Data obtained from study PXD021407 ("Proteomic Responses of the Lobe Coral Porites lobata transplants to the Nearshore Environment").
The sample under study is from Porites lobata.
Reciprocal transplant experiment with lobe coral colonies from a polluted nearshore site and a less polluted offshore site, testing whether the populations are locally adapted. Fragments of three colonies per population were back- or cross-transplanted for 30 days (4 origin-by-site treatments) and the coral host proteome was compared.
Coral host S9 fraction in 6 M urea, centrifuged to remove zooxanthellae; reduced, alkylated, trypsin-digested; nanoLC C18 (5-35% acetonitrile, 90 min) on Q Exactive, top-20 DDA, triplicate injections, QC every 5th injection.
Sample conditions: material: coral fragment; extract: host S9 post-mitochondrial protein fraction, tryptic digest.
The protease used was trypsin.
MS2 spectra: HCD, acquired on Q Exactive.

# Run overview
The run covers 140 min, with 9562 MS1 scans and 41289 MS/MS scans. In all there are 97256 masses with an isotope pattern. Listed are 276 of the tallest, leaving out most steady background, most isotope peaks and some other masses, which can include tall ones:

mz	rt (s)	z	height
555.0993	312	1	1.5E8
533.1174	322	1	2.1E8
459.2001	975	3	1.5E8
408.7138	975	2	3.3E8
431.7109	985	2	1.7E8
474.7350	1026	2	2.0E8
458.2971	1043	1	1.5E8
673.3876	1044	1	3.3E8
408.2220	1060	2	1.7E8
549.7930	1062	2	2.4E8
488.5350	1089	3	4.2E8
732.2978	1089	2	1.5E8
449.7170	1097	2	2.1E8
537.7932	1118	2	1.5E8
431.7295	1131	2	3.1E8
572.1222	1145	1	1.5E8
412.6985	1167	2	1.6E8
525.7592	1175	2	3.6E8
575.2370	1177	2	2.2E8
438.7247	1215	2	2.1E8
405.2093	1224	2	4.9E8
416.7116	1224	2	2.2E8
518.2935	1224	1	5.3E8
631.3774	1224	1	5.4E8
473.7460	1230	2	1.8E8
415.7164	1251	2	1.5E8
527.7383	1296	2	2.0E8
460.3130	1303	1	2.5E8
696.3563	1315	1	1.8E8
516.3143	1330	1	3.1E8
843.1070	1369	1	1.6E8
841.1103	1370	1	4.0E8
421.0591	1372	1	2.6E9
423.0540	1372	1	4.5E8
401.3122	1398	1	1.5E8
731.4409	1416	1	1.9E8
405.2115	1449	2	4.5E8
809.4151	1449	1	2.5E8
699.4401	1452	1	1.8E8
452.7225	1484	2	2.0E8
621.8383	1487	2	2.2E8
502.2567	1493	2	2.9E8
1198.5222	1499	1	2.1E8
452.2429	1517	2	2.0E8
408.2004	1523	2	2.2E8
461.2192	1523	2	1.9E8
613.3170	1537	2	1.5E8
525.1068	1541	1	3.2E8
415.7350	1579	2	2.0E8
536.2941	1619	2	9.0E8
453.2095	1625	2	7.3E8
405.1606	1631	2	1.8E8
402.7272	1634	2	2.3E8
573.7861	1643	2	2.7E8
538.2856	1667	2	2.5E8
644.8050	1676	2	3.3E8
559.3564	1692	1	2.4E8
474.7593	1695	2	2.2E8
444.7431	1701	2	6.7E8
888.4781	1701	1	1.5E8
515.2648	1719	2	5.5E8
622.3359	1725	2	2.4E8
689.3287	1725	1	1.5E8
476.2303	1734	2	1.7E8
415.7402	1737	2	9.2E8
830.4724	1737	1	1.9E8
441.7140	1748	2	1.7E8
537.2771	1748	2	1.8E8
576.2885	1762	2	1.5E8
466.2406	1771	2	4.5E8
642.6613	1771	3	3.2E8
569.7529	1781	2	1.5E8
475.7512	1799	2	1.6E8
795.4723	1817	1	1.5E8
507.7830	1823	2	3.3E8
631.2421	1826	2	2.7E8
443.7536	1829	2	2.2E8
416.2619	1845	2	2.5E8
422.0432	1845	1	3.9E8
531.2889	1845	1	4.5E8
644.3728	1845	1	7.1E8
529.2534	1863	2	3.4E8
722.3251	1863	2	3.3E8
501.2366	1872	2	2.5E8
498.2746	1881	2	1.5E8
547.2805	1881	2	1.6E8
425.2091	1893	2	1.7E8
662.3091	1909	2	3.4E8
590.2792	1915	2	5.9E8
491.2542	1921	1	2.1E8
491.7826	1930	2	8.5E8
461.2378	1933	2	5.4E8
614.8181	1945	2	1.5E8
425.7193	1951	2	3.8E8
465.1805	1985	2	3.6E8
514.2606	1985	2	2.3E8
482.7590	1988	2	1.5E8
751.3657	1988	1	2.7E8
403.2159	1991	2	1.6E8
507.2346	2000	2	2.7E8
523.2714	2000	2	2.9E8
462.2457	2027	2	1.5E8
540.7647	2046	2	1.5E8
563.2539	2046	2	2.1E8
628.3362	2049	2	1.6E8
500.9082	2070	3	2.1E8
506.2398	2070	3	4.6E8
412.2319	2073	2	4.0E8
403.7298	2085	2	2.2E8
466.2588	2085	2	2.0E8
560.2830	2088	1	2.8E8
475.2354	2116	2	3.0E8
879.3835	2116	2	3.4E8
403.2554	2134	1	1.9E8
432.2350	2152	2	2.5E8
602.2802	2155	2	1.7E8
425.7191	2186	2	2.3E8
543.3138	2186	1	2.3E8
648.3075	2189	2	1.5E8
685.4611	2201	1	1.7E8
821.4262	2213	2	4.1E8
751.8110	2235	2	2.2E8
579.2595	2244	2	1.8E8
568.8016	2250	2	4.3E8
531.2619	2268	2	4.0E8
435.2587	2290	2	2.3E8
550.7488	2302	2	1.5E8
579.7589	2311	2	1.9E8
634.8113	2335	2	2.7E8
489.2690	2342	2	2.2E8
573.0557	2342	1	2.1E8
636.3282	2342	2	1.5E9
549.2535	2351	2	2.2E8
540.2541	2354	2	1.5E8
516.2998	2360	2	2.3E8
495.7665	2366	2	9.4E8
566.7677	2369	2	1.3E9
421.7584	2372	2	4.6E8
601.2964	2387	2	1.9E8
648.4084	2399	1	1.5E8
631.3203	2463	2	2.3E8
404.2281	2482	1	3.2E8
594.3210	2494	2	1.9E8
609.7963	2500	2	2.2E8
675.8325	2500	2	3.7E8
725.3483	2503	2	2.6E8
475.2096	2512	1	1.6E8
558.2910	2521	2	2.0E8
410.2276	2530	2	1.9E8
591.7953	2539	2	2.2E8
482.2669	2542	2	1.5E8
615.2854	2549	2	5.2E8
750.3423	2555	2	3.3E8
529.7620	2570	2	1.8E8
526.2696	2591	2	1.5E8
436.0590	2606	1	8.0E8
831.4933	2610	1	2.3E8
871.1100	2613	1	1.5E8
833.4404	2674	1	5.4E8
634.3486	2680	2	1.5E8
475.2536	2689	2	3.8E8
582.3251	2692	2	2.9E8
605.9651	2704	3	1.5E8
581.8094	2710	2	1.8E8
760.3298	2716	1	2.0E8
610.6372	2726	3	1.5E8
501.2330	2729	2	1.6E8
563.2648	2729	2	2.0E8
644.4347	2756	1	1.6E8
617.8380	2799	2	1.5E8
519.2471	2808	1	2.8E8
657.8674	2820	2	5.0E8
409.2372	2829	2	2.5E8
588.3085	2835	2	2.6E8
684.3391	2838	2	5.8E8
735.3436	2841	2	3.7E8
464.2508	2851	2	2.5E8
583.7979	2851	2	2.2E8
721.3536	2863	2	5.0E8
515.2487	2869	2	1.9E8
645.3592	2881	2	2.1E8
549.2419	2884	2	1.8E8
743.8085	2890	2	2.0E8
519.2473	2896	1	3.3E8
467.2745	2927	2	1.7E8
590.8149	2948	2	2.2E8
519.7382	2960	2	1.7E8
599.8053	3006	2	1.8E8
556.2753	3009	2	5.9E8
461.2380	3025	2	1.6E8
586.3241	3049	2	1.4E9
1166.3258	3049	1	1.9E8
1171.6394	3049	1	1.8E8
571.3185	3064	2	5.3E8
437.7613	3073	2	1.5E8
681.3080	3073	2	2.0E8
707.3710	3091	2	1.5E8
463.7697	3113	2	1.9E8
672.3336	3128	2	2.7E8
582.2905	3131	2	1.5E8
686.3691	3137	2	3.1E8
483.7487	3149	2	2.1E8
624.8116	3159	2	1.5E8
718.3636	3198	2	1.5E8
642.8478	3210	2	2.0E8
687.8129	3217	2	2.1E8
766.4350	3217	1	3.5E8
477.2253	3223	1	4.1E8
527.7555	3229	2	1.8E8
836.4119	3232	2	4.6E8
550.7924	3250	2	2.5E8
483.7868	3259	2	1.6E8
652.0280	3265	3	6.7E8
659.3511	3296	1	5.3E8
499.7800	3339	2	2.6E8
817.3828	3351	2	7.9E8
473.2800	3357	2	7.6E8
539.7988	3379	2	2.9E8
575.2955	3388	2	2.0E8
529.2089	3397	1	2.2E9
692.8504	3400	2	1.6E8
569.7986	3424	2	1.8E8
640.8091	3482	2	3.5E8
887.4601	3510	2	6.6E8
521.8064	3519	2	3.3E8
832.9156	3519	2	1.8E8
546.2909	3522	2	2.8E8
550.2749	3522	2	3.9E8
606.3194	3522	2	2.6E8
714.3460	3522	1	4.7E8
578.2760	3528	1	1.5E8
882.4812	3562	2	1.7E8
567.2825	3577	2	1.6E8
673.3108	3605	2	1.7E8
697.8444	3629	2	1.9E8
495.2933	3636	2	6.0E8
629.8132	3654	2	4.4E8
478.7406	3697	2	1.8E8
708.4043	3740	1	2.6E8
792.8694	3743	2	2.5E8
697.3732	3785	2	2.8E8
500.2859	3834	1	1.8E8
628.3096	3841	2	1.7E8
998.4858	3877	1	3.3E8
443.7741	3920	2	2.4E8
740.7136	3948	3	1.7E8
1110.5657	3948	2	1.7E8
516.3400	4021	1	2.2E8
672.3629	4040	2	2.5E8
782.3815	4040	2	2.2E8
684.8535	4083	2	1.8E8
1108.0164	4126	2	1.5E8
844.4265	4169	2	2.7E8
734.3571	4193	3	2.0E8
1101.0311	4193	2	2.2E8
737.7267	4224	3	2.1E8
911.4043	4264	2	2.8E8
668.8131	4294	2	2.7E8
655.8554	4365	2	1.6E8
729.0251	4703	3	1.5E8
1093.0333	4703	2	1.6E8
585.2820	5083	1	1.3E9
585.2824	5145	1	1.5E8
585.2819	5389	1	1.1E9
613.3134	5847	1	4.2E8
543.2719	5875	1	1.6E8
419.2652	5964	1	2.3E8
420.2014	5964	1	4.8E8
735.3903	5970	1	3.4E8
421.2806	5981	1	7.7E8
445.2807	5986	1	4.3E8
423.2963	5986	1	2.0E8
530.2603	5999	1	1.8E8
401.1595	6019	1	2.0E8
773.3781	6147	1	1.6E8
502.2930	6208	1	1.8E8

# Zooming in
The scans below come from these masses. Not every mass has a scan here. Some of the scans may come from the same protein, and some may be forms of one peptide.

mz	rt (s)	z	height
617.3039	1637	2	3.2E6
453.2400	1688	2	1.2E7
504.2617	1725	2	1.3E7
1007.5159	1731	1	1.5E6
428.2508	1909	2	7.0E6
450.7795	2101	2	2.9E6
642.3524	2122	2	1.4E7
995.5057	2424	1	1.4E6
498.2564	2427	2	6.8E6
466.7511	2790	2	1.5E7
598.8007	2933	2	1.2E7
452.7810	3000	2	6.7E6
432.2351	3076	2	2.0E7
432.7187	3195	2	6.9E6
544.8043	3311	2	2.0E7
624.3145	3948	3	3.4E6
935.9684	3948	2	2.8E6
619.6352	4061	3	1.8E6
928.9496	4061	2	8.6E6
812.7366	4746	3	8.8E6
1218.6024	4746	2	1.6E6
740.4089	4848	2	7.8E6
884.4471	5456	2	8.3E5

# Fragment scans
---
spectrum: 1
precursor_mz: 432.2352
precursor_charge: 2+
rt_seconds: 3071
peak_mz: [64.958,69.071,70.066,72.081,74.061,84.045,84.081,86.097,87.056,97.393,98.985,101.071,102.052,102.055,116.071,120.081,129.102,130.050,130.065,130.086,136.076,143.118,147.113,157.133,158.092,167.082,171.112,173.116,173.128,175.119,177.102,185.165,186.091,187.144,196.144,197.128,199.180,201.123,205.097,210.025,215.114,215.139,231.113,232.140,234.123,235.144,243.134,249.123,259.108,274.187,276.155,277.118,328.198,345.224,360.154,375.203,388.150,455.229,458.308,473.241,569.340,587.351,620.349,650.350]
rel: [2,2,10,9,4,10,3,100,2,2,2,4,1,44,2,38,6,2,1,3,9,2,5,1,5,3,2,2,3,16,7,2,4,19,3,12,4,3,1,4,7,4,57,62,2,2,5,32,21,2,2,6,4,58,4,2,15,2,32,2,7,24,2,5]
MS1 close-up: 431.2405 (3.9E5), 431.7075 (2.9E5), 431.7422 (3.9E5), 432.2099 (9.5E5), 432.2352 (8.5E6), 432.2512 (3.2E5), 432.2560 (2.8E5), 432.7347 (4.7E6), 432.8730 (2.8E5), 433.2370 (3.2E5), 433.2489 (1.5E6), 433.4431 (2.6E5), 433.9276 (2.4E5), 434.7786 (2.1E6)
Peak labels:
84.045: immonium E-H2O
86.097: immonium L/I
102.055: a_1+
120.081: immonium F
143.118: int IG-CO
158.092: y_1-NH3+
171.112: int IG
175.119: y_1+
215.114: y_2-NH3+
215.139: int EI-CO
232.140: y_2+
243.134: int EI
249.123: a_2+
259.108: b_2-H2O+
277.118: b_2+
328.198: y_3-NH3+
345.224: y_3+
388.150: b_3-H2O+
458.308: y_4+
569.340: y_5-H2O+
587.351: y_5+
Putative peptide: EFEIIGR
Reliability: confident
Alternative assignments: n/a
From: Large ribosomal subunit protein eL20 (PLOB_00010556, A0ABN8QXD3)

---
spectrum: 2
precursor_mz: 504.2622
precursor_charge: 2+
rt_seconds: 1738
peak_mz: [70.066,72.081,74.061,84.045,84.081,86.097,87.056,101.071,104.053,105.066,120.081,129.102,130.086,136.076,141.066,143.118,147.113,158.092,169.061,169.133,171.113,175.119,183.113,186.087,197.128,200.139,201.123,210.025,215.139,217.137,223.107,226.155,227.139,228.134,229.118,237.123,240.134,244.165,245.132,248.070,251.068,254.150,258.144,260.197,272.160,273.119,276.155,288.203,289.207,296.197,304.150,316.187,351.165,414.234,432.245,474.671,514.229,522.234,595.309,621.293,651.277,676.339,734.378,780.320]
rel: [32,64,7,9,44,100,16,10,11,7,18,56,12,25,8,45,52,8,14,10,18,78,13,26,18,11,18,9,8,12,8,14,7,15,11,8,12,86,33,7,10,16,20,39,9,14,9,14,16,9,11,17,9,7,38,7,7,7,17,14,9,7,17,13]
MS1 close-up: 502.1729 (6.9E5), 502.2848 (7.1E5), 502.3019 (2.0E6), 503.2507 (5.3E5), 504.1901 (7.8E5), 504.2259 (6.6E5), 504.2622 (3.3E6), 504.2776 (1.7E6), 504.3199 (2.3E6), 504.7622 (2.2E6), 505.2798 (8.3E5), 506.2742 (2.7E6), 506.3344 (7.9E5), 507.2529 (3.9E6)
Peak labels:
70.066: immonium P
74.061: immonium T
84.081: immonium K-NH3
86.097: immonium L/I
87.056: immonium N
129.102: y_1-H2O+
130.086: y_1-NH3+
136.076: immonium Y
147.113: y_1+
158.092: a_2+
169.061: b_2-NH3+
186.087: b_2+
414.234: y_4-H2O+
432.245: y_4+
595.309: y_5+
Putative peptide: ANNLYPSTK
Reliability: confident
Alternative assignments: n/a
From: Nicotinamide-nucleotide adenylyltransferase (PLOB_00030395, A0ABN8NWR3)

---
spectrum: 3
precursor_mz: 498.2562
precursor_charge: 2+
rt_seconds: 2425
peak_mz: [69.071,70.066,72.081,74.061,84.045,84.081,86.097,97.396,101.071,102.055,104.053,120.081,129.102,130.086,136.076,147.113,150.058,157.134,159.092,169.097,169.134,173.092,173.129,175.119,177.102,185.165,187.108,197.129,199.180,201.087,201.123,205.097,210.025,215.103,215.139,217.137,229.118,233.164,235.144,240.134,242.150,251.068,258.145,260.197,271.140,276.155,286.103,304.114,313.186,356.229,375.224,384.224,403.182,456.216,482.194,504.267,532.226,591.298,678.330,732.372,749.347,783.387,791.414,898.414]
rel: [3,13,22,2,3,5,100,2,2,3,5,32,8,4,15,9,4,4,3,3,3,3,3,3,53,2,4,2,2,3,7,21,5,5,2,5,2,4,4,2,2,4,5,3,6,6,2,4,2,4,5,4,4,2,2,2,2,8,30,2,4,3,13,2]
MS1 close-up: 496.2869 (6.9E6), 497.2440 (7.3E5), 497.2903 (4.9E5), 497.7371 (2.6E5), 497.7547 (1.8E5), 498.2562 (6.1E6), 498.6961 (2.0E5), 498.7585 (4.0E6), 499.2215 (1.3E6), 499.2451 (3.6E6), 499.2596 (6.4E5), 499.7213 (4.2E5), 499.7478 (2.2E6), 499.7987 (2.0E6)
Peak labels:
72.081: immonium V
84.045: immonium E-H2O
84.081: immonium K-NH3
86.097: immonium L/I
102.055: immonium E
120.081: immonium F
129.102: y_1-H2O+
130.086: y_1-NH3+
147.113: y_1+
173.129: int IS-CO
177.102: a_2+
201.123: int IS
205.097: b_2+
229.118: int EV
258.145: y_2-H2O+
276.155: y_2+
286.103: int SSE-H2O
304.114: int SSE
375.224: y_3+
403.182: int SSEV
504.267: y_4+
591.298: y_5+
678.330: y_6+
791.414: y_7+
Putative peptide: GFISSEVEK
Reliability: confident
Alternative assignments: n/a
From: Mucin-1 (PLOB_00003395, A0ABN8QC89)

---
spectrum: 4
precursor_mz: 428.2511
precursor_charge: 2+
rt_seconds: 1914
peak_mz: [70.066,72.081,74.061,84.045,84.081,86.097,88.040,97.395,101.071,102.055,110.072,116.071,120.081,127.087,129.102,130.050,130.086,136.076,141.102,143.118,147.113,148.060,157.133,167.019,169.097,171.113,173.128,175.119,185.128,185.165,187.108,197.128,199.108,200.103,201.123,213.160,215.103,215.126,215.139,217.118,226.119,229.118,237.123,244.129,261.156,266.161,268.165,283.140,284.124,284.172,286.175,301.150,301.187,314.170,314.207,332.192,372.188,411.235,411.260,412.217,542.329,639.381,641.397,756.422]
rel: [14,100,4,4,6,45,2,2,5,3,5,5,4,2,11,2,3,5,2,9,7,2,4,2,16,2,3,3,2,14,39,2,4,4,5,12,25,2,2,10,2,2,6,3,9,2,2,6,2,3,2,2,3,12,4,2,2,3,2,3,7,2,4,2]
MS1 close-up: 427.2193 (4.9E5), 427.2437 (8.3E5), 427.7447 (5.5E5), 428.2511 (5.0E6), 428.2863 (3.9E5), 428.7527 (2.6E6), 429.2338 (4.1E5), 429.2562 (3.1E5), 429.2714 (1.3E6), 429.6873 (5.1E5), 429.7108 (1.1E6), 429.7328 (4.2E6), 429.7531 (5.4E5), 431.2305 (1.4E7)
Peak labels:
70.066: immonium P
72.081: immonium V
84.081: immonium K-NH3
86.097: immonium L/I
88.040: immonium D
129.102: y_1-H2O+
130.086: y_1-NH3+
141.102: int PA-CO
147.113: y_1+
169.097: int PA
185.165: int VI-CO
187.108: a_2+
213.160: int VI
215.103: b_2+
215.126: y_4++
244.129: y_2-NH3+
261.156: y_2+
283.140: int PAN
286.175: a_3+
314.170: b_3+
332.192: y_3+
411.235: y_4-H2O+
412.217: y_4-NH3+
542.329: y_5+
641.397: y_6+
756.422: y_7+
Putative peptide: VDVIPANK
Reliability: confident
Alternative assignments: n/a
From: Large ribosomal subunit protein eL20 (PLOB_00010556, A0ABN8QXD3)

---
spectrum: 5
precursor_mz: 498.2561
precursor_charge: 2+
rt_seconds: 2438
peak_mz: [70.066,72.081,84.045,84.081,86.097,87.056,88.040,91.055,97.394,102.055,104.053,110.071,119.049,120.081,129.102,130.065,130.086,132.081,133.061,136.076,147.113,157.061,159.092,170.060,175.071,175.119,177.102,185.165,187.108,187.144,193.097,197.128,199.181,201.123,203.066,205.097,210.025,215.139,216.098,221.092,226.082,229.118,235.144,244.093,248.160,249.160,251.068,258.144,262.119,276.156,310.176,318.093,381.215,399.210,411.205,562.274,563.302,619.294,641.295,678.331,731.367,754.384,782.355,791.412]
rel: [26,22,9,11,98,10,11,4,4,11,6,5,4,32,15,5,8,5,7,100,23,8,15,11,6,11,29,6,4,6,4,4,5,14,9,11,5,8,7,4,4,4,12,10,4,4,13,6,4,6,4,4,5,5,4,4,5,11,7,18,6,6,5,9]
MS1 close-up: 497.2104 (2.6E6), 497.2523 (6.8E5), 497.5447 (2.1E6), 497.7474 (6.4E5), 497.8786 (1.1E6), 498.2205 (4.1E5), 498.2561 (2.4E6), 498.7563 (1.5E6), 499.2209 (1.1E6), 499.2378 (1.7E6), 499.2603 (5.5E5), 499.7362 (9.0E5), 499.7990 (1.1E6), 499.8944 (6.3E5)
Same precursor as scan 3 and at about the same time. Recurring here: that scan's b_2+, y_1+, y_2+, y_6+ and y_7+.
Peak labels:
72.081: immonium V
84.045: immonium E-H2O
84.081: immonium K-NH3
86.097: immonium L/I
102.055: immonium E
120.081: immonium F
129.102: y_1-H2O+
130.086: y_1-NH3+
147.113: y_1+
177.102: a_2+
205.097: b_2+
258.144: y_2-H2O+
276.156: y_2+
678.331: y_6+
791.412: y_7+
Putative peptide: GFISSEVEK
Reliability: fairly confident
Alternative assignments: n/a
From: Mucin-1 (PLOB_00003395, A0ABN8QC89)

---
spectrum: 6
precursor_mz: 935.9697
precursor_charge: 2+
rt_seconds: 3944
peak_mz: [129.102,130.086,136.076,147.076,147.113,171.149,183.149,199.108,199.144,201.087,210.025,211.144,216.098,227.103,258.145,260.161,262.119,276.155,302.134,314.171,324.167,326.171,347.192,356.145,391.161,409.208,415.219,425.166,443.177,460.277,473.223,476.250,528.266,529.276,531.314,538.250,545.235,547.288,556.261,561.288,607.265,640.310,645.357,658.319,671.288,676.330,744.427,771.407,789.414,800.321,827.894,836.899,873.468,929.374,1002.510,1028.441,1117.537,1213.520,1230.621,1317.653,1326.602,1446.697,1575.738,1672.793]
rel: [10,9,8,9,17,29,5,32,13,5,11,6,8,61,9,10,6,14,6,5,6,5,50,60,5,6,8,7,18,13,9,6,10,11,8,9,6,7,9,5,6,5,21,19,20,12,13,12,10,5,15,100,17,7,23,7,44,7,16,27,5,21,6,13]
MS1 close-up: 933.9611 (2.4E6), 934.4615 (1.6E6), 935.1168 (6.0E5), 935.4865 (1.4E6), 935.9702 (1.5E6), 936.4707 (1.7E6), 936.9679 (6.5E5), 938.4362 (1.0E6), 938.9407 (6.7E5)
Peak labels:
129.102: y_1-H2O+
130.086: y_1-NH3+
147.113: y_1+
171.149: a_2+
199.108: int PE-CO
199.144: b_2+
201.087: int AE
227.103: int PE
258.145: y_2-H2O+
276.155: y_2+
314.171: int IAE
326.171: int VPE
347.192: y_3+
356.145: int PEE
443.177: int PEES
460.277: y_4+
531.314: y_5+
556.261: int PEESL
645.357: y_6+
671.288: int PEESLD
744.427: y_7+
827.894: y_15-H2O++
836.899: y_15++
873.468: y_8+
1002.510: y_9+
1117.537: y_10+
1230.621: y_11+
1317.653: y_12+
1446.697: y_13+
1575.738: y_14+
1672.793: y_15+
Putative peptide: VVPEESLDEEVNAIAEK
Reliability: confident
Alternative assignments: n/a
From: Enoyl-CoA hydratase domain-containing protein 3, mitochondrial (PLOB_00011591, A0ABN8QZF2)

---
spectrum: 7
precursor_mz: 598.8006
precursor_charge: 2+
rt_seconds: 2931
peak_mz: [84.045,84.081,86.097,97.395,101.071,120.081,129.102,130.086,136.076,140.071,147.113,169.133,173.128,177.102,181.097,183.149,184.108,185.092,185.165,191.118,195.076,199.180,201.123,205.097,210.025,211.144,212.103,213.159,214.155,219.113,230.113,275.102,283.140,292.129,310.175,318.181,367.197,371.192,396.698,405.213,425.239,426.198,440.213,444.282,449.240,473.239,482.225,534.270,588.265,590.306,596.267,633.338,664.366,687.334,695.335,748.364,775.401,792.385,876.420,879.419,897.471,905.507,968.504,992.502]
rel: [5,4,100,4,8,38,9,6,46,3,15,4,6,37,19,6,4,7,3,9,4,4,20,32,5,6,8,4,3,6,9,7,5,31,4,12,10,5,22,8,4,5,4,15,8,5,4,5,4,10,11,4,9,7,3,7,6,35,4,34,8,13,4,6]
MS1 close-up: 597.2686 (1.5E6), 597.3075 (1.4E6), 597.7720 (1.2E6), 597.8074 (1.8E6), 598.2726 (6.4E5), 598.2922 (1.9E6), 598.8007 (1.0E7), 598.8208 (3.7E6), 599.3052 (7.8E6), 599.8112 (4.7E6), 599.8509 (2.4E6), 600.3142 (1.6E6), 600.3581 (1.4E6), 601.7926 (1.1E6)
Peak labels:
84.081: immonium K-NH3
86.097: immonium L/I
120.081: immonium F
129.102: y_1-H2O+
130.086: y_1-NH3+
136.076: immonium Y
147.113: y_1+
173.128: int IS-CO
177.102: a_2+
185.092: int SP
201.123: int IS
205.097: b_2+
310.175: y_2+
318.181: b_3+
367.197: y_3+
396.698: y_7++
405.213: b_4+
426.198: int PVND
440.213: y_8++
482.225: y_4+
596.267: y_5+
695.335: y_6+
792.385: y_7+
879.419: y_8+
992.502: y_9+
Putative peptide: GFISPVNDGYK
Reliability: confident
Alternative assignments: n/a
From: Nicotinamide-nucleotide adenylyltransferase (PLOB_00030395, A0ABN8NWR3)

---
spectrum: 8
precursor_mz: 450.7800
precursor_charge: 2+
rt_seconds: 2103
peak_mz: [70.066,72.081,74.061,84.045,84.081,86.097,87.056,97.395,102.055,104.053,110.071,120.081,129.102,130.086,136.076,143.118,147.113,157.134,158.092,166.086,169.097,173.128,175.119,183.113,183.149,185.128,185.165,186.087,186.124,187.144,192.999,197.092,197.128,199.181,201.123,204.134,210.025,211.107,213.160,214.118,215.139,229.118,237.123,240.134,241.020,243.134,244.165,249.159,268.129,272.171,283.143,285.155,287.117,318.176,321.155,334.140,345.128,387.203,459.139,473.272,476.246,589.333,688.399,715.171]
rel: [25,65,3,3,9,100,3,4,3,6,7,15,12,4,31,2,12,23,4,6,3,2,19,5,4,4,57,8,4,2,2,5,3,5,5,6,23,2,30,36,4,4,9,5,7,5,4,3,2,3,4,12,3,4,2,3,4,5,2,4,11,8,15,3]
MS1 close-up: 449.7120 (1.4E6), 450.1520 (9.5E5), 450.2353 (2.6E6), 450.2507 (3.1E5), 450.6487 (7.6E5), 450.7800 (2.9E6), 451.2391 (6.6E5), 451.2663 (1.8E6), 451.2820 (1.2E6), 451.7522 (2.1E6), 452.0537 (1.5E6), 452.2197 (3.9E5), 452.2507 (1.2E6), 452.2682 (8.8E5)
Peak labels:
72.081: immonium V
84.081: immonium K-NH3
86.097: immonium L/I
87.056: immonium N
129.102: y_1-H2O+
130.086: y_1-NH3+
147.113: y_1+
158.092: int AN-CO
173.128: int IS-CO
183.113: int IS-H2O
185.165: a_2+
186.087: int AN
186.124: y_2-H2O+
201.123: int IS
204.134: y_2+
213.160: b_2+
318.176: y_3+
476.246: y_5+
589.333: y_6+
688.399: y_7+
Putative peptide: VIVISANGK
Reliability: confident
Alternative assignments: n/a
From: Enoyl-CoA hydratase domain-containing protein 3, mitochondrial (PLOB_00011591, A0ABN8QZF2)

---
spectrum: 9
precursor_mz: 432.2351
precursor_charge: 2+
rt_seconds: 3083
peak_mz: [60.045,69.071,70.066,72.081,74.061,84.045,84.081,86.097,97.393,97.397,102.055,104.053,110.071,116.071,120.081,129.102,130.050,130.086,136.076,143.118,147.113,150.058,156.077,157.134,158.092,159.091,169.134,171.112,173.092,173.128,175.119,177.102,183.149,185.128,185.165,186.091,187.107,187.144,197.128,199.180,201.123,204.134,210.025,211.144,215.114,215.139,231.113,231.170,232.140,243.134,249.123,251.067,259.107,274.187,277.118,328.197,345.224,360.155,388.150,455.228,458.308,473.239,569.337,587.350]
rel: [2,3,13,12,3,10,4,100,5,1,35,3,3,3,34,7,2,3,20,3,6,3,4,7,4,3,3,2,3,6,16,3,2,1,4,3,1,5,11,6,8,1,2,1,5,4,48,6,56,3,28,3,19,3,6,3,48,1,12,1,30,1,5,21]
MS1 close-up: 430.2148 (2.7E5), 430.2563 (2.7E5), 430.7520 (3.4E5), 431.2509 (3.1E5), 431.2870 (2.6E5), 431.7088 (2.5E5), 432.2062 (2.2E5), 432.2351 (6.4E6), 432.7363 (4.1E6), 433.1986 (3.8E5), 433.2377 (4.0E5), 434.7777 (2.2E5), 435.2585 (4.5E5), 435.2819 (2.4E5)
Same precursor as scan 1 and at about the same time. Shared peaks include scan 1's b_2+, y_1+, y_2+, y_3+, y_4+ and y_5+.
Peak labels:
84.045: immonium E-H2O
86.097: immonium L/I
102.055: a_1+
120.081: immonium F
143.118: int IG-CO
158.092: y_1-NH3+
171.112: int IG
175.119: y_1+
215.114: y_2-NH3+
215.139: int EI-CO
232.140: y_2+
243.134: int EI
249.123: a_2+
259.107: b_2-H2O+
277.118: b_2+
328.197: y_3-NH3+
345.224: y_3+
388.150: b_3-H2O+
458.308: y_4+
569.337: y_5-H2O+
587.350: y_5+
Putative peptide: EFEIIGR
Reliability: confident
Alternative assignments: n/a
From: Large ribosomal subunit protein eL20 (PLOB_00010556, A0ABN8QXD3)

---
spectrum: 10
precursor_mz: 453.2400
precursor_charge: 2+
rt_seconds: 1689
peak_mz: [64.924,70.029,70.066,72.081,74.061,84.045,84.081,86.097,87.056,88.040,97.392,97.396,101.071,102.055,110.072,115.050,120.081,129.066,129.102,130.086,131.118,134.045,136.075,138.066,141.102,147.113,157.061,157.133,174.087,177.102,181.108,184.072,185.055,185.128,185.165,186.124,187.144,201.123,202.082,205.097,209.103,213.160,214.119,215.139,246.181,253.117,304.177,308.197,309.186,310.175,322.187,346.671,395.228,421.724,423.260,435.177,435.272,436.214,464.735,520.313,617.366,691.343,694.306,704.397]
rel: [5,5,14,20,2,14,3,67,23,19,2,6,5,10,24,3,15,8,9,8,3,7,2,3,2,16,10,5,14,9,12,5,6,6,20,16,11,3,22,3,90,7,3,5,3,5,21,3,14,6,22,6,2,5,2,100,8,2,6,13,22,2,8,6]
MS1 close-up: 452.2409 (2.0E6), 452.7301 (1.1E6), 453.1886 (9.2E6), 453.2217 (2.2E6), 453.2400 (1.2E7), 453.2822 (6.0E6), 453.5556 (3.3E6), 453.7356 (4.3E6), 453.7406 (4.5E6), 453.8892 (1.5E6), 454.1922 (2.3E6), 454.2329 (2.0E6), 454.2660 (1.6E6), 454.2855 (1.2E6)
Peak labels:
70.066: immonium P
84.081: immonium K-NH3
86.097: immonium L/I
87.056: a_1+
129.102: y_1-H2O+
130.086: y_1-NH3+
136.075: immonium Y
147.113: y_1+
174.087: a_2+
184.072: b_2-H2O+
185.055: b_2-NH3+
202.082: b_2+
308.197: int PPL
309.186: y_5++
310.175: y_2+
395.228: int SPPL
423.260: y_3+
520.313: y_4+
617.366: y_5+
704.397: y_6+
Putative peptide: NSSPPLYK
Reliability: confident
Alternative assignments: n/a
From: Large ribosomal subunit protein eL20 (PLOB_00010556, A0ABN8QXD3)

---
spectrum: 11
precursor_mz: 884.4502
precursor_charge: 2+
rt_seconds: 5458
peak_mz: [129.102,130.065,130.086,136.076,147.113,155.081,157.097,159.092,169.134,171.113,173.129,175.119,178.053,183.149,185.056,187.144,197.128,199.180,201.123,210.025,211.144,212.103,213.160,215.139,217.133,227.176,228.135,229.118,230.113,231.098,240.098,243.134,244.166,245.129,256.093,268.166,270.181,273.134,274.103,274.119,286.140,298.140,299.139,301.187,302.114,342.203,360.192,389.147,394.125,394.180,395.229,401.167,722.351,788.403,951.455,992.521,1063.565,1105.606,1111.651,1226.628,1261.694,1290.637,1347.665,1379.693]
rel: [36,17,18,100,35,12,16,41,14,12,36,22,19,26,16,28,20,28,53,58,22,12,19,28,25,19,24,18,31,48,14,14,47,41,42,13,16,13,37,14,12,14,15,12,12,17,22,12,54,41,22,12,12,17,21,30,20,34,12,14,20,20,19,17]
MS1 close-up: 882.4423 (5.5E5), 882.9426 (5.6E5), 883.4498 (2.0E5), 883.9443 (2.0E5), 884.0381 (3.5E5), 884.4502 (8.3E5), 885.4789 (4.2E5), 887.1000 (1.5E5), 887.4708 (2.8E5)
Peak labels: no assignments
Putative peptide: unassigned

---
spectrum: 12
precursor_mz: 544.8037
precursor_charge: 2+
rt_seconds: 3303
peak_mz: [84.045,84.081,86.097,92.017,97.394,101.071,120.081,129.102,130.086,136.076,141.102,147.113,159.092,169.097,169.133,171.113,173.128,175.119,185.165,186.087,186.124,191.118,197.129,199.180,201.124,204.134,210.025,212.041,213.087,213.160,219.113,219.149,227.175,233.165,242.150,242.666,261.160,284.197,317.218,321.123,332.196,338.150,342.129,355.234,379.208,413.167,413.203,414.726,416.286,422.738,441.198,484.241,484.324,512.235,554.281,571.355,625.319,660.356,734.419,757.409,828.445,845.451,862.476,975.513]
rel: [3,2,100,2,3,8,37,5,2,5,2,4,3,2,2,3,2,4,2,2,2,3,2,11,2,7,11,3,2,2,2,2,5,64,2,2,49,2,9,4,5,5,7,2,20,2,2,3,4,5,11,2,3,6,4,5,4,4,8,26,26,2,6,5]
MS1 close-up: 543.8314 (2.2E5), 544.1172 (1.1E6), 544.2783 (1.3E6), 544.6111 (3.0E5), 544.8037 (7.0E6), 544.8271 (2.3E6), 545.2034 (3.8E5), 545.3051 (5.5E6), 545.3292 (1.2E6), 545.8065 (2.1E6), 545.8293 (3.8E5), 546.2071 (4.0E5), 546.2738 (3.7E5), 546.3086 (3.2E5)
Peak labels:
84.045: immonium E-H2O
84.081: immonium K-NH3
86.097: immonium L/I
120.081: immonium F
129.102: y_1-H2O+
130.086: y_1-NH3+
141.102: int AP-CO
147.113: y_1+
169.097: int AP
171.113: int IG
185.165: int VI-CO
186.124: y_2-H2O+
191.118: int FA-CO
204.134: y_2+
213.087: int PD
213.160: int VI
219.113: int FA
233.165: a_2+
261.160: b_2+
317.218: y_3+
332.196: b_3+
342.129: int PDE
379.208: y_7++
413.167: int APDE
414.726: y_8++
416.286: y_4+
441.198: int PDEV
554.281: int PDEVI
660.356: y_6+
757.409: y_7+
828.445: y_8+
975.513: y_9+
Putative peptide: IFAPDEVIGK
Reliability: confident
Alternative assignments: n/a
From: Large ribosomal subunit protein eL20 (PLOB_00010556, A0ABN8QXD3)

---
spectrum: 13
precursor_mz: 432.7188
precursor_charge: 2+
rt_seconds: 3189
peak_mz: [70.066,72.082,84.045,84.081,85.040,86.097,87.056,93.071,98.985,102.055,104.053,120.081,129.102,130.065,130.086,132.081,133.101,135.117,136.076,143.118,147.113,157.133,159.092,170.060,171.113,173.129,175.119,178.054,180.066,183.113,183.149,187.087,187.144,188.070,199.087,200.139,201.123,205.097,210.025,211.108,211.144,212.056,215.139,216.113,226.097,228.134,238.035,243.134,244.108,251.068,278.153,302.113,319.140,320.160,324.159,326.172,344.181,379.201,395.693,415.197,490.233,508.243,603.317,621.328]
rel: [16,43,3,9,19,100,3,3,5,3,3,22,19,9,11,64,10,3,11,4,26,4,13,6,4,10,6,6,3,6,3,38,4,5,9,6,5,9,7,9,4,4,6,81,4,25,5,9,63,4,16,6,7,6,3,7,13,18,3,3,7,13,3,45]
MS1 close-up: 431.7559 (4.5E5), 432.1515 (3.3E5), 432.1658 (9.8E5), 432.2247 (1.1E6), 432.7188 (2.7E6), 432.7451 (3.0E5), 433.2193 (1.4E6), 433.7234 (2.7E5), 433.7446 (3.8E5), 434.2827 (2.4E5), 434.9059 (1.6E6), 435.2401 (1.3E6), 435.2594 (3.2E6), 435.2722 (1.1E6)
Peak labels:
84.045: immonium E-H2O
84.081: immonium K-NH3
86.097: immonium L/I
102.055: immonium E
104.053: immonium M
129.102: y_1-H2O+
130.086: y_1-NH3+
147.113: y_1+
159.092: immonium W
215.139: int LE-CO
216.113: a_2+
226.097: b_2-H2O+
243.134: int LE
244.108: b_2+
278.153: y_2+
326.172: int LET-H2O
344.181: int LET
379.201: y_3+
395.693: y_6-NH3++
490.233: y_4-H2O+
508.243: y_4+
603.317: y_5-H2O+
621.328: y_5+
Putative peptide: GWLETMK
Reliability: confident
Alternative assignments: n/a
From: Nicotinamide-nucleotide adenylyltransferase (PLOB_00030395, A0ABN8NWR3)

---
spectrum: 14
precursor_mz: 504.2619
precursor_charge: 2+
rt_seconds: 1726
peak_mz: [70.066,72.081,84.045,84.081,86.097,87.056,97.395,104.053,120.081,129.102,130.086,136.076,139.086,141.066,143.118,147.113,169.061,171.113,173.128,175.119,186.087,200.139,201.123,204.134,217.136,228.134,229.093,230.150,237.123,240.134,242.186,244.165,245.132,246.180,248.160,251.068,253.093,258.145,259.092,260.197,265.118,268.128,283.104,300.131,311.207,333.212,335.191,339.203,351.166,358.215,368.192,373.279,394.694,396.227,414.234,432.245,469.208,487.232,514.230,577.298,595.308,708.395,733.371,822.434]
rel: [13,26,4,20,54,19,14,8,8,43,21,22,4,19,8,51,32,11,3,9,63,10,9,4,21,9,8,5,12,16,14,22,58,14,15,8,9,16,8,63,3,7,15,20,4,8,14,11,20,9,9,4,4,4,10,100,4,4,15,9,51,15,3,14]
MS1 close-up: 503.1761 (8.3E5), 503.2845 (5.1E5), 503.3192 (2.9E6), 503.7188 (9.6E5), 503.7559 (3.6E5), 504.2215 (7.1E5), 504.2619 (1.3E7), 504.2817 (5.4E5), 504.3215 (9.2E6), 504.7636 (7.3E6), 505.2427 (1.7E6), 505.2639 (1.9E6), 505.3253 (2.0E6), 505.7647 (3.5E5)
The same precursor as scan 2 and at about the same time. The peaks in common include that scan's b_2+, y_1+, y_4+ and y_5+.
Peak labels:
70.066: immonium P
84.081: immonium K-NH3
86.097: immonium L/I
87.056: immonium N
129.102: y_1-H2O+
130.086: y_1-NH3+
136.076: immonium Y
147.113: y_1+
169.061: b_2-NH3+
186.087: b_2+
200.139: int NL-CO
228.134: int NL
229.093: int NN
230.150: y_2-H2O+
248.160: y_2+
283.104: b_3-NH3+
300.131: b_3+
335.191: y_3+
414.234: y_4-H2O+
432.245: y_4+
577.298: y_5-H2O+
595.308: y_5+
708.395: y_6+
822.434: y_7+
Putative peptide: ANNLYPSTK
Reliability: confident
Alternative assignments: n/a
From: Nicotinamide-nucleotide adenylyltransferase (PLOB_00030395, A0ABN8NWR3)

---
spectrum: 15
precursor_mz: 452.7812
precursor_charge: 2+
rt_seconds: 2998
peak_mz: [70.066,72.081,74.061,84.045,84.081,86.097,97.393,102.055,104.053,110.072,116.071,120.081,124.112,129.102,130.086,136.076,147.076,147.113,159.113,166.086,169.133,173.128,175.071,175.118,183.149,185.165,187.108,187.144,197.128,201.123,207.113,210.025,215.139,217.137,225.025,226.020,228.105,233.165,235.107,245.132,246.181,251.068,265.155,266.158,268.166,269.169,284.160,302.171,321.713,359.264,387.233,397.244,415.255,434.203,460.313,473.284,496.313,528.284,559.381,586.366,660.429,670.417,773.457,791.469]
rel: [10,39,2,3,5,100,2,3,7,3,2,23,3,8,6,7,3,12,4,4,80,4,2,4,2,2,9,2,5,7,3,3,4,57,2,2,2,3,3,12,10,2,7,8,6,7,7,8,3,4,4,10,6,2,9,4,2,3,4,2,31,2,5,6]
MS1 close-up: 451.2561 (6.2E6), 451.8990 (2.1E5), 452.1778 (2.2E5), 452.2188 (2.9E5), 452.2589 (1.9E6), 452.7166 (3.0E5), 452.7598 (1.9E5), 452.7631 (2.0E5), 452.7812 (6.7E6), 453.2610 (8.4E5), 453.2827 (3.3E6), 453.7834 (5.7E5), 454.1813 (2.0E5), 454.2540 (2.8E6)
Peak labels:
72.081: immonium V
74.061: immonium T
84.081: immonium K-NH3
86.097: immonium L/I
104.053: immonium M
129.102: y_1-H2O+
130.086: y_1-NH3+
147.113: y_1+
173.128: int TV-CO
187.144: int TI-CO
197.128: int TI-H2O
201.123: int TV
215.139: int TI
217.137: a_2+
245.132: b_2+
246.181: y_2+
284.160: int TVT-H2O
302.171: int TVT
321.713: y_6-H2O++
359.264: y_3+
387.233: y_7-H2O++
415.255: int TVTI
460.313: y_4+
528.284: b_5-H2O+
559.381: y_5+
660.429: y_6+
773.457: y_7-H2O+
791.469: y_7+
Putative peptide: LMTVTIVK
Reliability: confident
Alternative assignments: n/a
From: Small ribosomal subunit protein uS7 domain-containing protein (PLOB_00020105, A0ABN8RGD2)

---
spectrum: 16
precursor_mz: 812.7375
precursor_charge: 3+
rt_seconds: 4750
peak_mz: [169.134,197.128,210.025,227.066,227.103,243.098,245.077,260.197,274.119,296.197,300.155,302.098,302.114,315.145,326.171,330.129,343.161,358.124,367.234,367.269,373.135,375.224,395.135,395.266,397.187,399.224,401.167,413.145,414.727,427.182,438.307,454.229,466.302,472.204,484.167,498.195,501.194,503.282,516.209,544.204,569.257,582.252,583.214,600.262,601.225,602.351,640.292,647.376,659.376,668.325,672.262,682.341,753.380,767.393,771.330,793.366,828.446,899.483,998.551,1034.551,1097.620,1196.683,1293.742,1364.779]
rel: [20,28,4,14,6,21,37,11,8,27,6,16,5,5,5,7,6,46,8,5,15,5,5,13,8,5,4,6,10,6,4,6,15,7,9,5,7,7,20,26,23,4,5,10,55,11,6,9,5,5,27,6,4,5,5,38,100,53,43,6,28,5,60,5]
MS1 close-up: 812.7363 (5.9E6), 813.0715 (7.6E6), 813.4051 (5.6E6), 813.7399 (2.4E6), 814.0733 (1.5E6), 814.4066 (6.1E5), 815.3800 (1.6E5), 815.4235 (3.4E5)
Peak labels:
169.134: int PV-CO
197.128: int PV
227.066: int ED-H2O
227.103: int PE
243.098: b_2+
245.077: int ED
260.197: y_2+
274.119: int DW-CO
296.197: int PVV
302.098: int DDA
302.114: int DW
315.145: int WGA
326.171: int PEV
330.129: a_3+
343.161: int VQD
358.124: b_3+
367.234: int APVV
373.135: int DDAA
375.224: y_3+
395.266: int PVVV
401.167: int AVDD
414.727: y_7++
454.229: int PEVQ
466.302: int PVVVA
472.204: int EVQD
503.282: y_4+
516.209: a_4+
544.204: b_4+
569.257: int PEVQD
583.214: b_5-H2O+
601.225: b_5+
602.351: y_5+
647.376: y_12++
672.262: b_6+
682.341: int PEVQDI
771.330: b_7+
828.446: y_7+
899.483: y_8+
998.551: y_9+
1097.620: y_10+
1196.683: y_11+
1293.742: y_12+
1364.779: y_13+
Putative peptide: [Acetyl]-AEDWGAVDDAAPVVVAPEVQDIK
Reliability: confident
Alternative assignments: n/a
From: Small ribosomal subunit protein uS7 domain-containing protein (PLOB_00020105, A0ABN8RGD2)

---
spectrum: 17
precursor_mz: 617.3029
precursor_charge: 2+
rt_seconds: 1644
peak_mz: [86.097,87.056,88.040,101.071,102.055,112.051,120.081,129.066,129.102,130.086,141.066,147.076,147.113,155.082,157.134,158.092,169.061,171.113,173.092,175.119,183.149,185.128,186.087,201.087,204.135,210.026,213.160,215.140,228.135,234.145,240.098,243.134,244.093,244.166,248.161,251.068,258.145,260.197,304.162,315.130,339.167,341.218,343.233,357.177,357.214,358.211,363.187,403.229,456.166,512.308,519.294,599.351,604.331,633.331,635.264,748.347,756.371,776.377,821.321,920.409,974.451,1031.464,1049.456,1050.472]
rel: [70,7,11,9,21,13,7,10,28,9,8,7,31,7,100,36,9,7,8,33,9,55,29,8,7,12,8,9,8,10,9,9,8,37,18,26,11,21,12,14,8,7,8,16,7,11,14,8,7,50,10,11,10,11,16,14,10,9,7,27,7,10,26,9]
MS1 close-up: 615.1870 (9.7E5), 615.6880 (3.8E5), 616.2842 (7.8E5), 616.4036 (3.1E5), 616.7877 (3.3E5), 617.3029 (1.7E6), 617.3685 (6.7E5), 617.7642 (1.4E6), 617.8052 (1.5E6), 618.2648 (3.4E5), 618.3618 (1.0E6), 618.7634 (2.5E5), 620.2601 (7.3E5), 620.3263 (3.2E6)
Peak labels:
86.097: immonium L/I
88.040: immonium D
101.071: immonium Q
102.055: immonium E
129.102: y_1-H2O+
130.086: y_1-NH3+
147.113: y_1+
157.134: a_2+
185.128: b_2+
248.161: y_2+
357.177: int DQI
363.187: y_3+
604.331: y_5+
776.377: y_7+
1031.464: y_10-H2O+
Putative peptide: AIEGSGDQIDTK
Reliability: fairly confident
Alternative assignments: n/a
From: dynamin GTPase (PLOB_00007897, A0ABN8QN85)

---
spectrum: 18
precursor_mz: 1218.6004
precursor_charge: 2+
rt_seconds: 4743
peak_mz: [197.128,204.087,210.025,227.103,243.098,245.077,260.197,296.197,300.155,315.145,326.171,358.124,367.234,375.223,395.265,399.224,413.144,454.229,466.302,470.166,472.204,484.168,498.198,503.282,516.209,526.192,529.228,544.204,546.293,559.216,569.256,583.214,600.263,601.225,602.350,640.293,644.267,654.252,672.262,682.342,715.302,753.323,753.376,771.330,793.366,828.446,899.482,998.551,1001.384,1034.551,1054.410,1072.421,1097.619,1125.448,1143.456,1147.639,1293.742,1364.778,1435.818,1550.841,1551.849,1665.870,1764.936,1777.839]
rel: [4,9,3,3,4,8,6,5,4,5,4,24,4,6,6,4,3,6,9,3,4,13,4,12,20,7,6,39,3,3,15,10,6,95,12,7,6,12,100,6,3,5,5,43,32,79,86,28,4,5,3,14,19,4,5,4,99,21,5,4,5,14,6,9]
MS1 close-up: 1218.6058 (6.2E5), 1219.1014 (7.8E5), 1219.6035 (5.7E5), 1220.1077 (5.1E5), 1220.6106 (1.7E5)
The same neutral mass as scan 16, at another charge and at about the same time. Shared peaks include that scan's y_4+, y_5+, y_7+, y_8+, y_9+, y_10+, y_12+ and y_13+.
Peak labels:
197.128: int PV
227.103: int PE
243.098: b_2+
245.077: int ED
260.197: y_2+
296.197: int PVV
315.145: int WGA
326.171: int PEV
358.124: b_3+
367.234: int APVV
375.223: y_3+
395.265: int PVVV
454.229: int PEVQ
466.302: int PVVVA
472.204: int EVQD
503.282: y_4+
516.209: a_4+
526.192: b_4-H2O+
544.204: b_4+
569.256: int PEVQD
583.214: b_5-H2O+
601.225: b_5+
602.350: y_5+
644.267: a_6+
654.252: b_6-H2O+
672.262: b_6+
682.342: int PEVQDI
753.323: b_7-H2O+
771.330: b_7+
828.446: y_7+
899.482: y_8+
998.551: y_9+
1001.384: b_9+
1054.410: b_10-H2O+
1072.421: b_10+
1097.619: y_10+
1125.448: b_11-H2O+
1143.456: b_11+
1293.742: y_12+
1364.778: y_13+
1435.818: y_14+
1550.841: y_15+
1551.849: y_15+ 13C
1665.870: y_16+
1764.936: y_17+
Putative peptide: [Acetyl]-AEDWGAVDDAAPVVVAPEVQDIK
Reliability: confident
Alternative assignments: n/a
From: Small ribosomal subunit protein uS7 domain-containing protein (PLOB_00020105, A0ABN8RGD2)

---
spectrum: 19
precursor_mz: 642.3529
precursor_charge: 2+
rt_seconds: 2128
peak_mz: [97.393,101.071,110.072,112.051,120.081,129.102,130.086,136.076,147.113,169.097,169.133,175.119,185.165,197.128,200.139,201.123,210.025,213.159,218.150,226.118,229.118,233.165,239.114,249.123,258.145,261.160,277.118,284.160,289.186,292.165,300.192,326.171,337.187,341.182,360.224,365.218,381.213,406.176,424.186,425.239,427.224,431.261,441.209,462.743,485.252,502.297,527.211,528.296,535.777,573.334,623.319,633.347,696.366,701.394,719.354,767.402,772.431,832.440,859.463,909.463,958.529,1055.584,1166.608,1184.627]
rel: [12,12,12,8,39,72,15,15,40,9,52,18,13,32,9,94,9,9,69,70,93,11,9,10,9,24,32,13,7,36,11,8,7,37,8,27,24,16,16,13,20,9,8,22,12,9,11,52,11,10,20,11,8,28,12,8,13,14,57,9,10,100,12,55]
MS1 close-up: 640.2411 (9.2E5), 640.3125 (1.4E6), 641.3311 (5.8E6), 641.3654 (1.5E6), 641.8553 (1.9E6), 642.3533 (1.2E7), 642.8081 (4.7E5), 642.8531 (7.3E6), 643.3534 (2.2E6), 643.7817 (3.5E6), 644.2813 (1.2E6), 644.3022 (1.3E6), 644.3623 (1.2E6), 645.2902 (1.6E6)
Peak labels:
101.071: immonium Q
110.072: immonium H
129.102: y_1-H2O+
130.086: y_1-NH3+
147.113: y_1+
185.165: a_2+
213.159: b_2+
258.145: y_2-NH3+
485.252: y_8++
535.777: y_9++
719.354: y_6+
832.440: y_7+
909.463: b_8+
1166.608: y_10-NH3+
Putative peptide: VLTHITDEVQK with an M+1 precursor
Reliability: fairly confident
Alternative assignments: n/a
From: Nicotinamide-nucleotide adenylyltransferase (PLOB_00030395, A0ABN8NWR3)

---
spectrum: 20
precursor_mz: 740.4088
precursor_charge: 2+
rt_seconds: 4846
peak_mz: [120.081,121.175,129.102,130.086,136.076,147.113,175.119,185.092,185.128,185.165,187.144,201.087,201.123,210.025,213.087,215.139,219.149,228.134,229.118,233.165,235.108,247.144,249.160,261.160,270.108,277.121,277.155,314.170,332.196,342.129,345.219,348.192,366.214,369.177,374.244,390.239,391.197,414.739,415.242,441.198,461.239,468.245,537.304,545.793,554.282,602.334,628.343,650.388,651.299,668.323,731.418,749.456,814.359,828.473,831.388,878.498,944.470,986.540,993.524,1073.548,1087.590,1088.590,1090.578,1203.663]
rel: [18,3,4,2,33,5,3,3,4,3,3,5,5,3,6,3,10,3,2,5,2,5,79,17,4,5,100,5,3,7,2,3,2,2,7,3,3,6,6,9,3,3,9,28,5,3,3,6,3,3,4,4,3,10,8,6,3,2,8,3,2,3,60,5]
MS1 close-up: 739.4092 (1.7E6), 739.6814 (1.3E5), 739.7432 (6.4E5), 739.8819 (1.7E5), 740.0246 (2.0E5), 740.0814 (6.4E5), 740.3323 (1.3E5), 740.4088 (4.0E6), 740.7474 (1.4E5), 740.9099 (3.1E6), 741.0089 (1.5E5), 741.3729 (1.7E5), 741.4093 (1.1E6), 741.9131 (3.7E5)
Peak labels:
129.102: y_1-H2O+
130.086: y_1-NH3+
136.076: immonium Y
147.113: y_1+
185.092: int PD-CO
201.123: int EV-CO
213.087: int PD
228.134: int IN
229.118: int EV
249.160: a_2+
277.155: b_2+
342.129: int PDE
390.239: b_3+
391.197: int INY
441.198: int PDEV
537.304: y_4+
545.793: y_9++
554.282: int PDEVI
602.334: y_10++
650.388: y_5+
668.323: int PDEVIN
749.456: y_6+
878.498: y_7+
993.524: y_8+
1073.548: y_9-NH3+
1090.578: y_9+
1203.663: y_10+
Putative peptide: YLIPDEVINYIK
Reliability: confident
Alternative assignments: n/a
From: Nicotinamide-nucleotide adenylyltransferase (PLOB_00030395, A0ABN8NWR3)

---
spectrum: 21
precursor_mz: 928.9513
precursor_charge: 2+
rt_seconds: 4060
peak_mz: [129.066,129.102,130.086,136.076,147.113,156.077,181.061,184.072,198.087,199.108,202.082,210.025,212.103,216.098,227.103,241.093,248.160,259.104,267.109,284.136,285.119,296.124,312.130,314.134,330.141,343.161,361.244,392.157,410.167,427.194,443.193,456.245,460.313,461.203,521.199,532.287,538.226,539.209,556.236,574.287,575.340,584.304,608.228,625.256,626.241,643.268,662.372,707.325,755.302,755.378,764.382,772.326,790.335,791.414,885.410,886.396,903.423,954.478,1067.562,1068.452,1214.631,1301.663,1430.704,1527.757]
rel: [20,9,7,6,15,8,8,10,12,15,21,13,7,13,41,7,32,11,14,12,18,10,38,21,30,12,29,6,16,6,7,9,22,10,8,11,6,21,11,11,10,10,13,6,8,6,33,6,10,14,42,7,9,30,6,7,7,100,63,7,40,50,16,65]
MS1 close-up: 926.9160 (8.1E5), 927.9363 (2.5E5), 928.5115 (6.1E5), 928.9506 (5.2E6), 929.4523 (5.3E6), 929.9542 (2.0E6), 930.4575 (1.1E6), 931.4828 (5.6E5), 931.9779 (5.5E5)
Peak labels:
129.066: b_2+
129.102: y_1-H2O+
130.086: y_1-NH3+
136.076: immonium Y
147.113: y_1+
184.072: int SN-H2O
198.087: b_3-H2O+
199.108: int PE-CO
202.082: int SN
212.103: int NP
216.098: b_3+
227.103: int PE
241.093: int GSN-H2O
248.160: y_2+
259.104: int GSN
296.124: int PES-H2O
312.130: b_4-H2O+
314.134: int PES
330.141: b_4+
361.244: y_3+
410.167: b_5-NH3+
427.194: b_5+
460.313: y_4+
461.203: int PESF
538.226: b_6-H2O+
539.209: b_6-NH3+
556.236: b_6+
574.287: int PESFI
575.340: y_5+
625.256: b_7-H2O+
626.241: b_7-NH3+
643.268: b_7+
662.372: y_6+
755.378: y_13-H2O++
764.382: y_13++
772.326: b_8-H2O+
790.335: b_8+
791.414: y_7+
885.410: b_9-H2O+
886.396: b_9-NH3+
903.423: b_9+
954.478: y_8+
1067.562: y_9+
1214.631: y_10+
1301.663: y_11+
1430.704: y_12+
1527.757: y_13+
Putative peptide: AGSNPESFIYESDVLTK
Reliability: confident
Alternative assignments: n/a
From: Nicotinamide-nucleotide adenylyltransferase (PLOB_00030395, A0ABN8NWR3)

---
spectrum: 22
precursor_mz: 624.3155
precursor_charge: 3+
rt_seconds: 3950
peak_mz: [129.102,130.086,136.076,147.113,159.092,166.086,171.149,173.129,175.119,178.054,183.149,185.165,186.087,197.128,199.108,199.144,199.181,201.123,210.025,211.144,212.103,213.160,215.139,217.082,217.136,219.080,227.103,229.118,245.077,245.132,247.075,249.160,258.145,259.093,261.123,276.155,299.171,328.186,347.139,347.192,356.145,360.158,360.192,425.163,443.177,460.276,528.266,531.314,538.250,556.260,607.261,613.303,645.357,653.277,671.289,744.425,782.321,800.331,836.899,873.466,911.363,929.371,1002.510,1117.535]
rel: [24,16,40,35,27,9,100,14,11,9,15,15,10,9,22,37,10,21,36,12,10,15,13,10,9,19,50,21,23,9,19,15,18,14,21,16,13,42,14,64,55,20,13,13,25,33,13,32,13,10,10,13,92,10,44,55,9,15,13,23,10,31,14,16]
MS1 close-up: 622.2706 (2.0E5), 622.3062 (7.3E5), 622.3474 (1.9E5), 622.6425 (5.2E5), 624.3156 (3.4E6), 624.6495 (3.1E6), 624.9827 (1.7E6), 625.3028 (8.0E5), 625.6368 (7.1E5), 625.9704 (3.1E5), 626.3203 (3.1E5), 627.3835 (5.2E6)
The same neutral mass as scan 6, in a different charge state and at about the same time. Recurring here: that scan's y_4+, y_5+, y_6+, y_7+, y_8+, y_9+, y_10+ and y_15++.
Peak labels:
129.102: y_1-H2O+
130.086: y_1-NH3+
147.113: y_1+
171.149: a_2+
199.144: b_2+
258.145: y_2-H2O+
276.155: y_2+
299.171: int NAI
347.192: y_3+
356.145: int PEE
443.177: int PEES
460.276: y_4+
531.314: y_5+
556.260: int PEESL
645.357: y_6+
671.289: int PEESLD
744.425: y_7+
836.899: y_15++
873.466: y_8+
1002.510: y_9+
1117.535: y_10+
Putative peptide: VVPEESLDEEVNAIAEK
Reliability: confident
Alternative assignments: n/a
From: Enoyl-CoA hydratase domain-containing protein 3, mitochondrial (PLOB_00011591, A0ABN8QZF2)

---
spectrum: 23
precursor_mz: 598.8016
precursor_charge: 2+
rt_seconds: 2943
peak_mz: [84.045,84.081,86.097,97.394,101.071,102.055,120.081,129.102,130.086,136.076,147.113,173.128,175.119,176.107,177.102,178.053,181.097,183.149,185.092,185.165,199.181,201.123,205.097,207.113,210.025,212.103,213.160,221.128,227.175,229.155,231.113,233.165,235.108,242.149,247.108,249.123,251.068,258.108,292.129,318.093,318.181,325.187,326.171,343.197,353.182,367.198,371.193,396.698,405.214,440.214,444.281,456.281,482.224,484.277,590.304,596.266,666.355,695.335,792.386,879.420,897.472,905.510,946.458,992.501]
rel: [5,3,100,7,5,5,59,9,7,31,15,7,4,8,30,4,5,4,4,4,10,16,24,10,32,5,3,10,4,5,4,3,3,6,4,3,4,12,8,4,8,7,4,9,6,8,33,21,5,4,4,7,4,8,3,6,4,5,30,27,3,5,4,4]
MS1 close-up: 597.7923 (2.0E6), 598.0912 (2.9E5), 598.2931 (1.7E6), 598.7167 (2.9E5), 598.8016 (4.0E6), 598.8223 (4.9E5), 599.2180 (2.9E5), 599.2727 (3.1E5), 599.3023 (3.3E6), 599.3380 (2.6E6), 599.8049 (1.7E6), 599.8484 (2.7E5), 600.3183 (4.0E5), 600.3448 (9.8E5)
The same precursor as scan 7 and at about the same time. Shared peaks include scan 7's y_4+, y_5+, y_6+, y_7+, y_7++, y_8+, y_8++ and y_9+.
Peak labels:
84.081: immonium K-NH3
86.097: immonium L/I
120.081: immonium F
129.102: y_1-H2O+
130.086: y_1-NH3+
136.076: immonium Y
147.113: y_1+
173.128: int IS-CO
177.102: a_2+
185.092: int SP
201.123: int IS
205.097: b_2+
318.181: b_3+
367.198: y_3+
396.698: y_7++
405.214: b_4+
440.214: y_8++
482.224: y_4+
596.266: y_5+
695.335: y_6+
792.386: y_7+
879.420: y_8+
992.501: y_9+
Putative peptide: GFISPVNDGYK
Reliability: confident
Alternative assignments: n/a
From: Nicotinamide-nucleotide adenylyltransferase (PLOB_00030395, A0ABN8NWR3)

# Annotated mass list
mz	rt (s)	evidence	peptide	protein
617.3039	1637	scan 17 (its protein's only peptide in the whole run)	AIEGSGDQIDTK	dynamin GTPase (A0ABN8QN85) (rests on one peptide)
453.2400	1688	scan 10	NSSPPLYK	Large ribosomal subunit protein eL20 (A0ABN8QXD3)
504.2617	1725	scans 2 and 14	ANNLYPSTK	Nicotinamide-nucleotide adenylyltransferase (A0ABN8NWR3)
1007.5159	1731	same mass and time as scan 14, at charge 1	ANNLYPSTK	Nicotinamide-nucleotide adenylyltransferase (A0ABN8NWR3)
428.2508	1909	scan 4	VDVIPANK	Large ribosomal subunit protein eL20 (A0ABN8QXD3)
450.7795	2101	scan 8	VIVISANGK	Enoyl-CoA hydratase domain-containing protein 3, mitochondrial (A0ABN8QZF2)
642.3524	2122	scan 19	VLTHITDEVQK with an M+1 precursor	Nicotinamide-nucleotide adenylyltransferase (A0ABN8NWR3)
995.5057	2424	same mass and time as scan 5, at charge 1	GFISSEVEK	Mucin-1 (A0ABN8QC89)
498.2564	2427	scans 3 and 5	GFISSEVEK	Mucin-1 (A0ABN8QC89)
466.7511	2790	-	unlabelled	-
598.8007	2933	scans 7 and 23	GFISPVNDGYK	Nicotinamide-nucleotide adenylyltransferase (A0ABN8NWR3)
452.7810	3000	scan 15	LMTVTIVK	Small ribosomal subunit protein uS7 domain-containing protein (A0ABN8RGD2)
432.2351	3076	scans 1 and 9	EFEIIGR	Large ribosomal subunit protein eL20 (A0ABN8QXD3)
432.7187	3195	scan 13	GWLETMK	Nicotinamide-nucleotide adenylyltransferase (A0ABN8NWR3)
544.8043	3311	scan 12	IFAPDEVIGK	Large ribosomal subunit protein eL20 (A0ABN8QXD3)
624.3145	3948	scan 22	VVPEESLDEEVNAIAEK	Enoyl-CoA hydratase domain-containing protein 3, mitochondrial (A0ABN8QZF2)
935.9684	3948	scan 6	VVPEESLDEEVNAIAEK	Enoyl-CoA hydratase domain-containing protein 3, mitochondrial (A0ABN8QZF2)
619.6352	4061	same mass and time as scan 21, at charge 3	AGSNPESFIYESDVLTK	Nicotinamide-nucleotide adenylyltransferase (A0ABN8NWR3)
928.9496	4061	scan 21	AGSNPESFIYESDVLTK	Nicotinamide-nucleotide adenylyltransferase (A0ABN8NWR3)
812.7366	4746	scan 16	[Acetyl]-AEDWGAVDDAAPVVVAPEVQDIK	Small ribosomal subunit protein uS7 domain-containing protein (A0ABN8RGD2)
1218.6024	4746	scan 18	[Acetyl]-AEDWGAVDDAAPVVVAPEVQDIK	Small ribosomal subunit protein uS7 domain-containing protein (A0ABN8RGD2)
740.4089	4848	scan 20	YLIPDEVINYIK	Nicotinamide-nucleotide adenylyltransferase (A0ABN8NWR3)
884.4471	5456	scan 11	unlabelled	-

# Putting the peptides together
- Scans 1, 4, 9, 10 and 12: 4 peptides of Large ribosomal subunit protein eL20 (PLOB_00010556, A0ABN8QXD3). These scans cover residues 39-45, 52-59, 62-71 and 159-166 of its 206 residues.
- Scans 2, 7, 13, 14, 19, 20, 21 and 23: 6 peptides of Nicotinamide-nucleotide adenylyltransferase (PLOB_00030395, A0ABN8NWR3). These scans cover residues 82-92, 127-144, 192-208 and 241-261 of its 261 residues.
- Scans 6, 8 and 22: 2 peptides of Enoyl-CoA hydratase domain-containing protein 3, mitochondrial (PLOB_00011591, A0ABN8QZF2). These scans cover residues 77-85 and 207-223 of its 289 residues.
- Scans 15, 16 and 18: 2 peptides of Small ribosomal subunit protein uS7 domain-containing protein (PLOB_00020105, A0ABN8RGD2). These scans cover residues 2-24 and 93-100 of its 210 residues.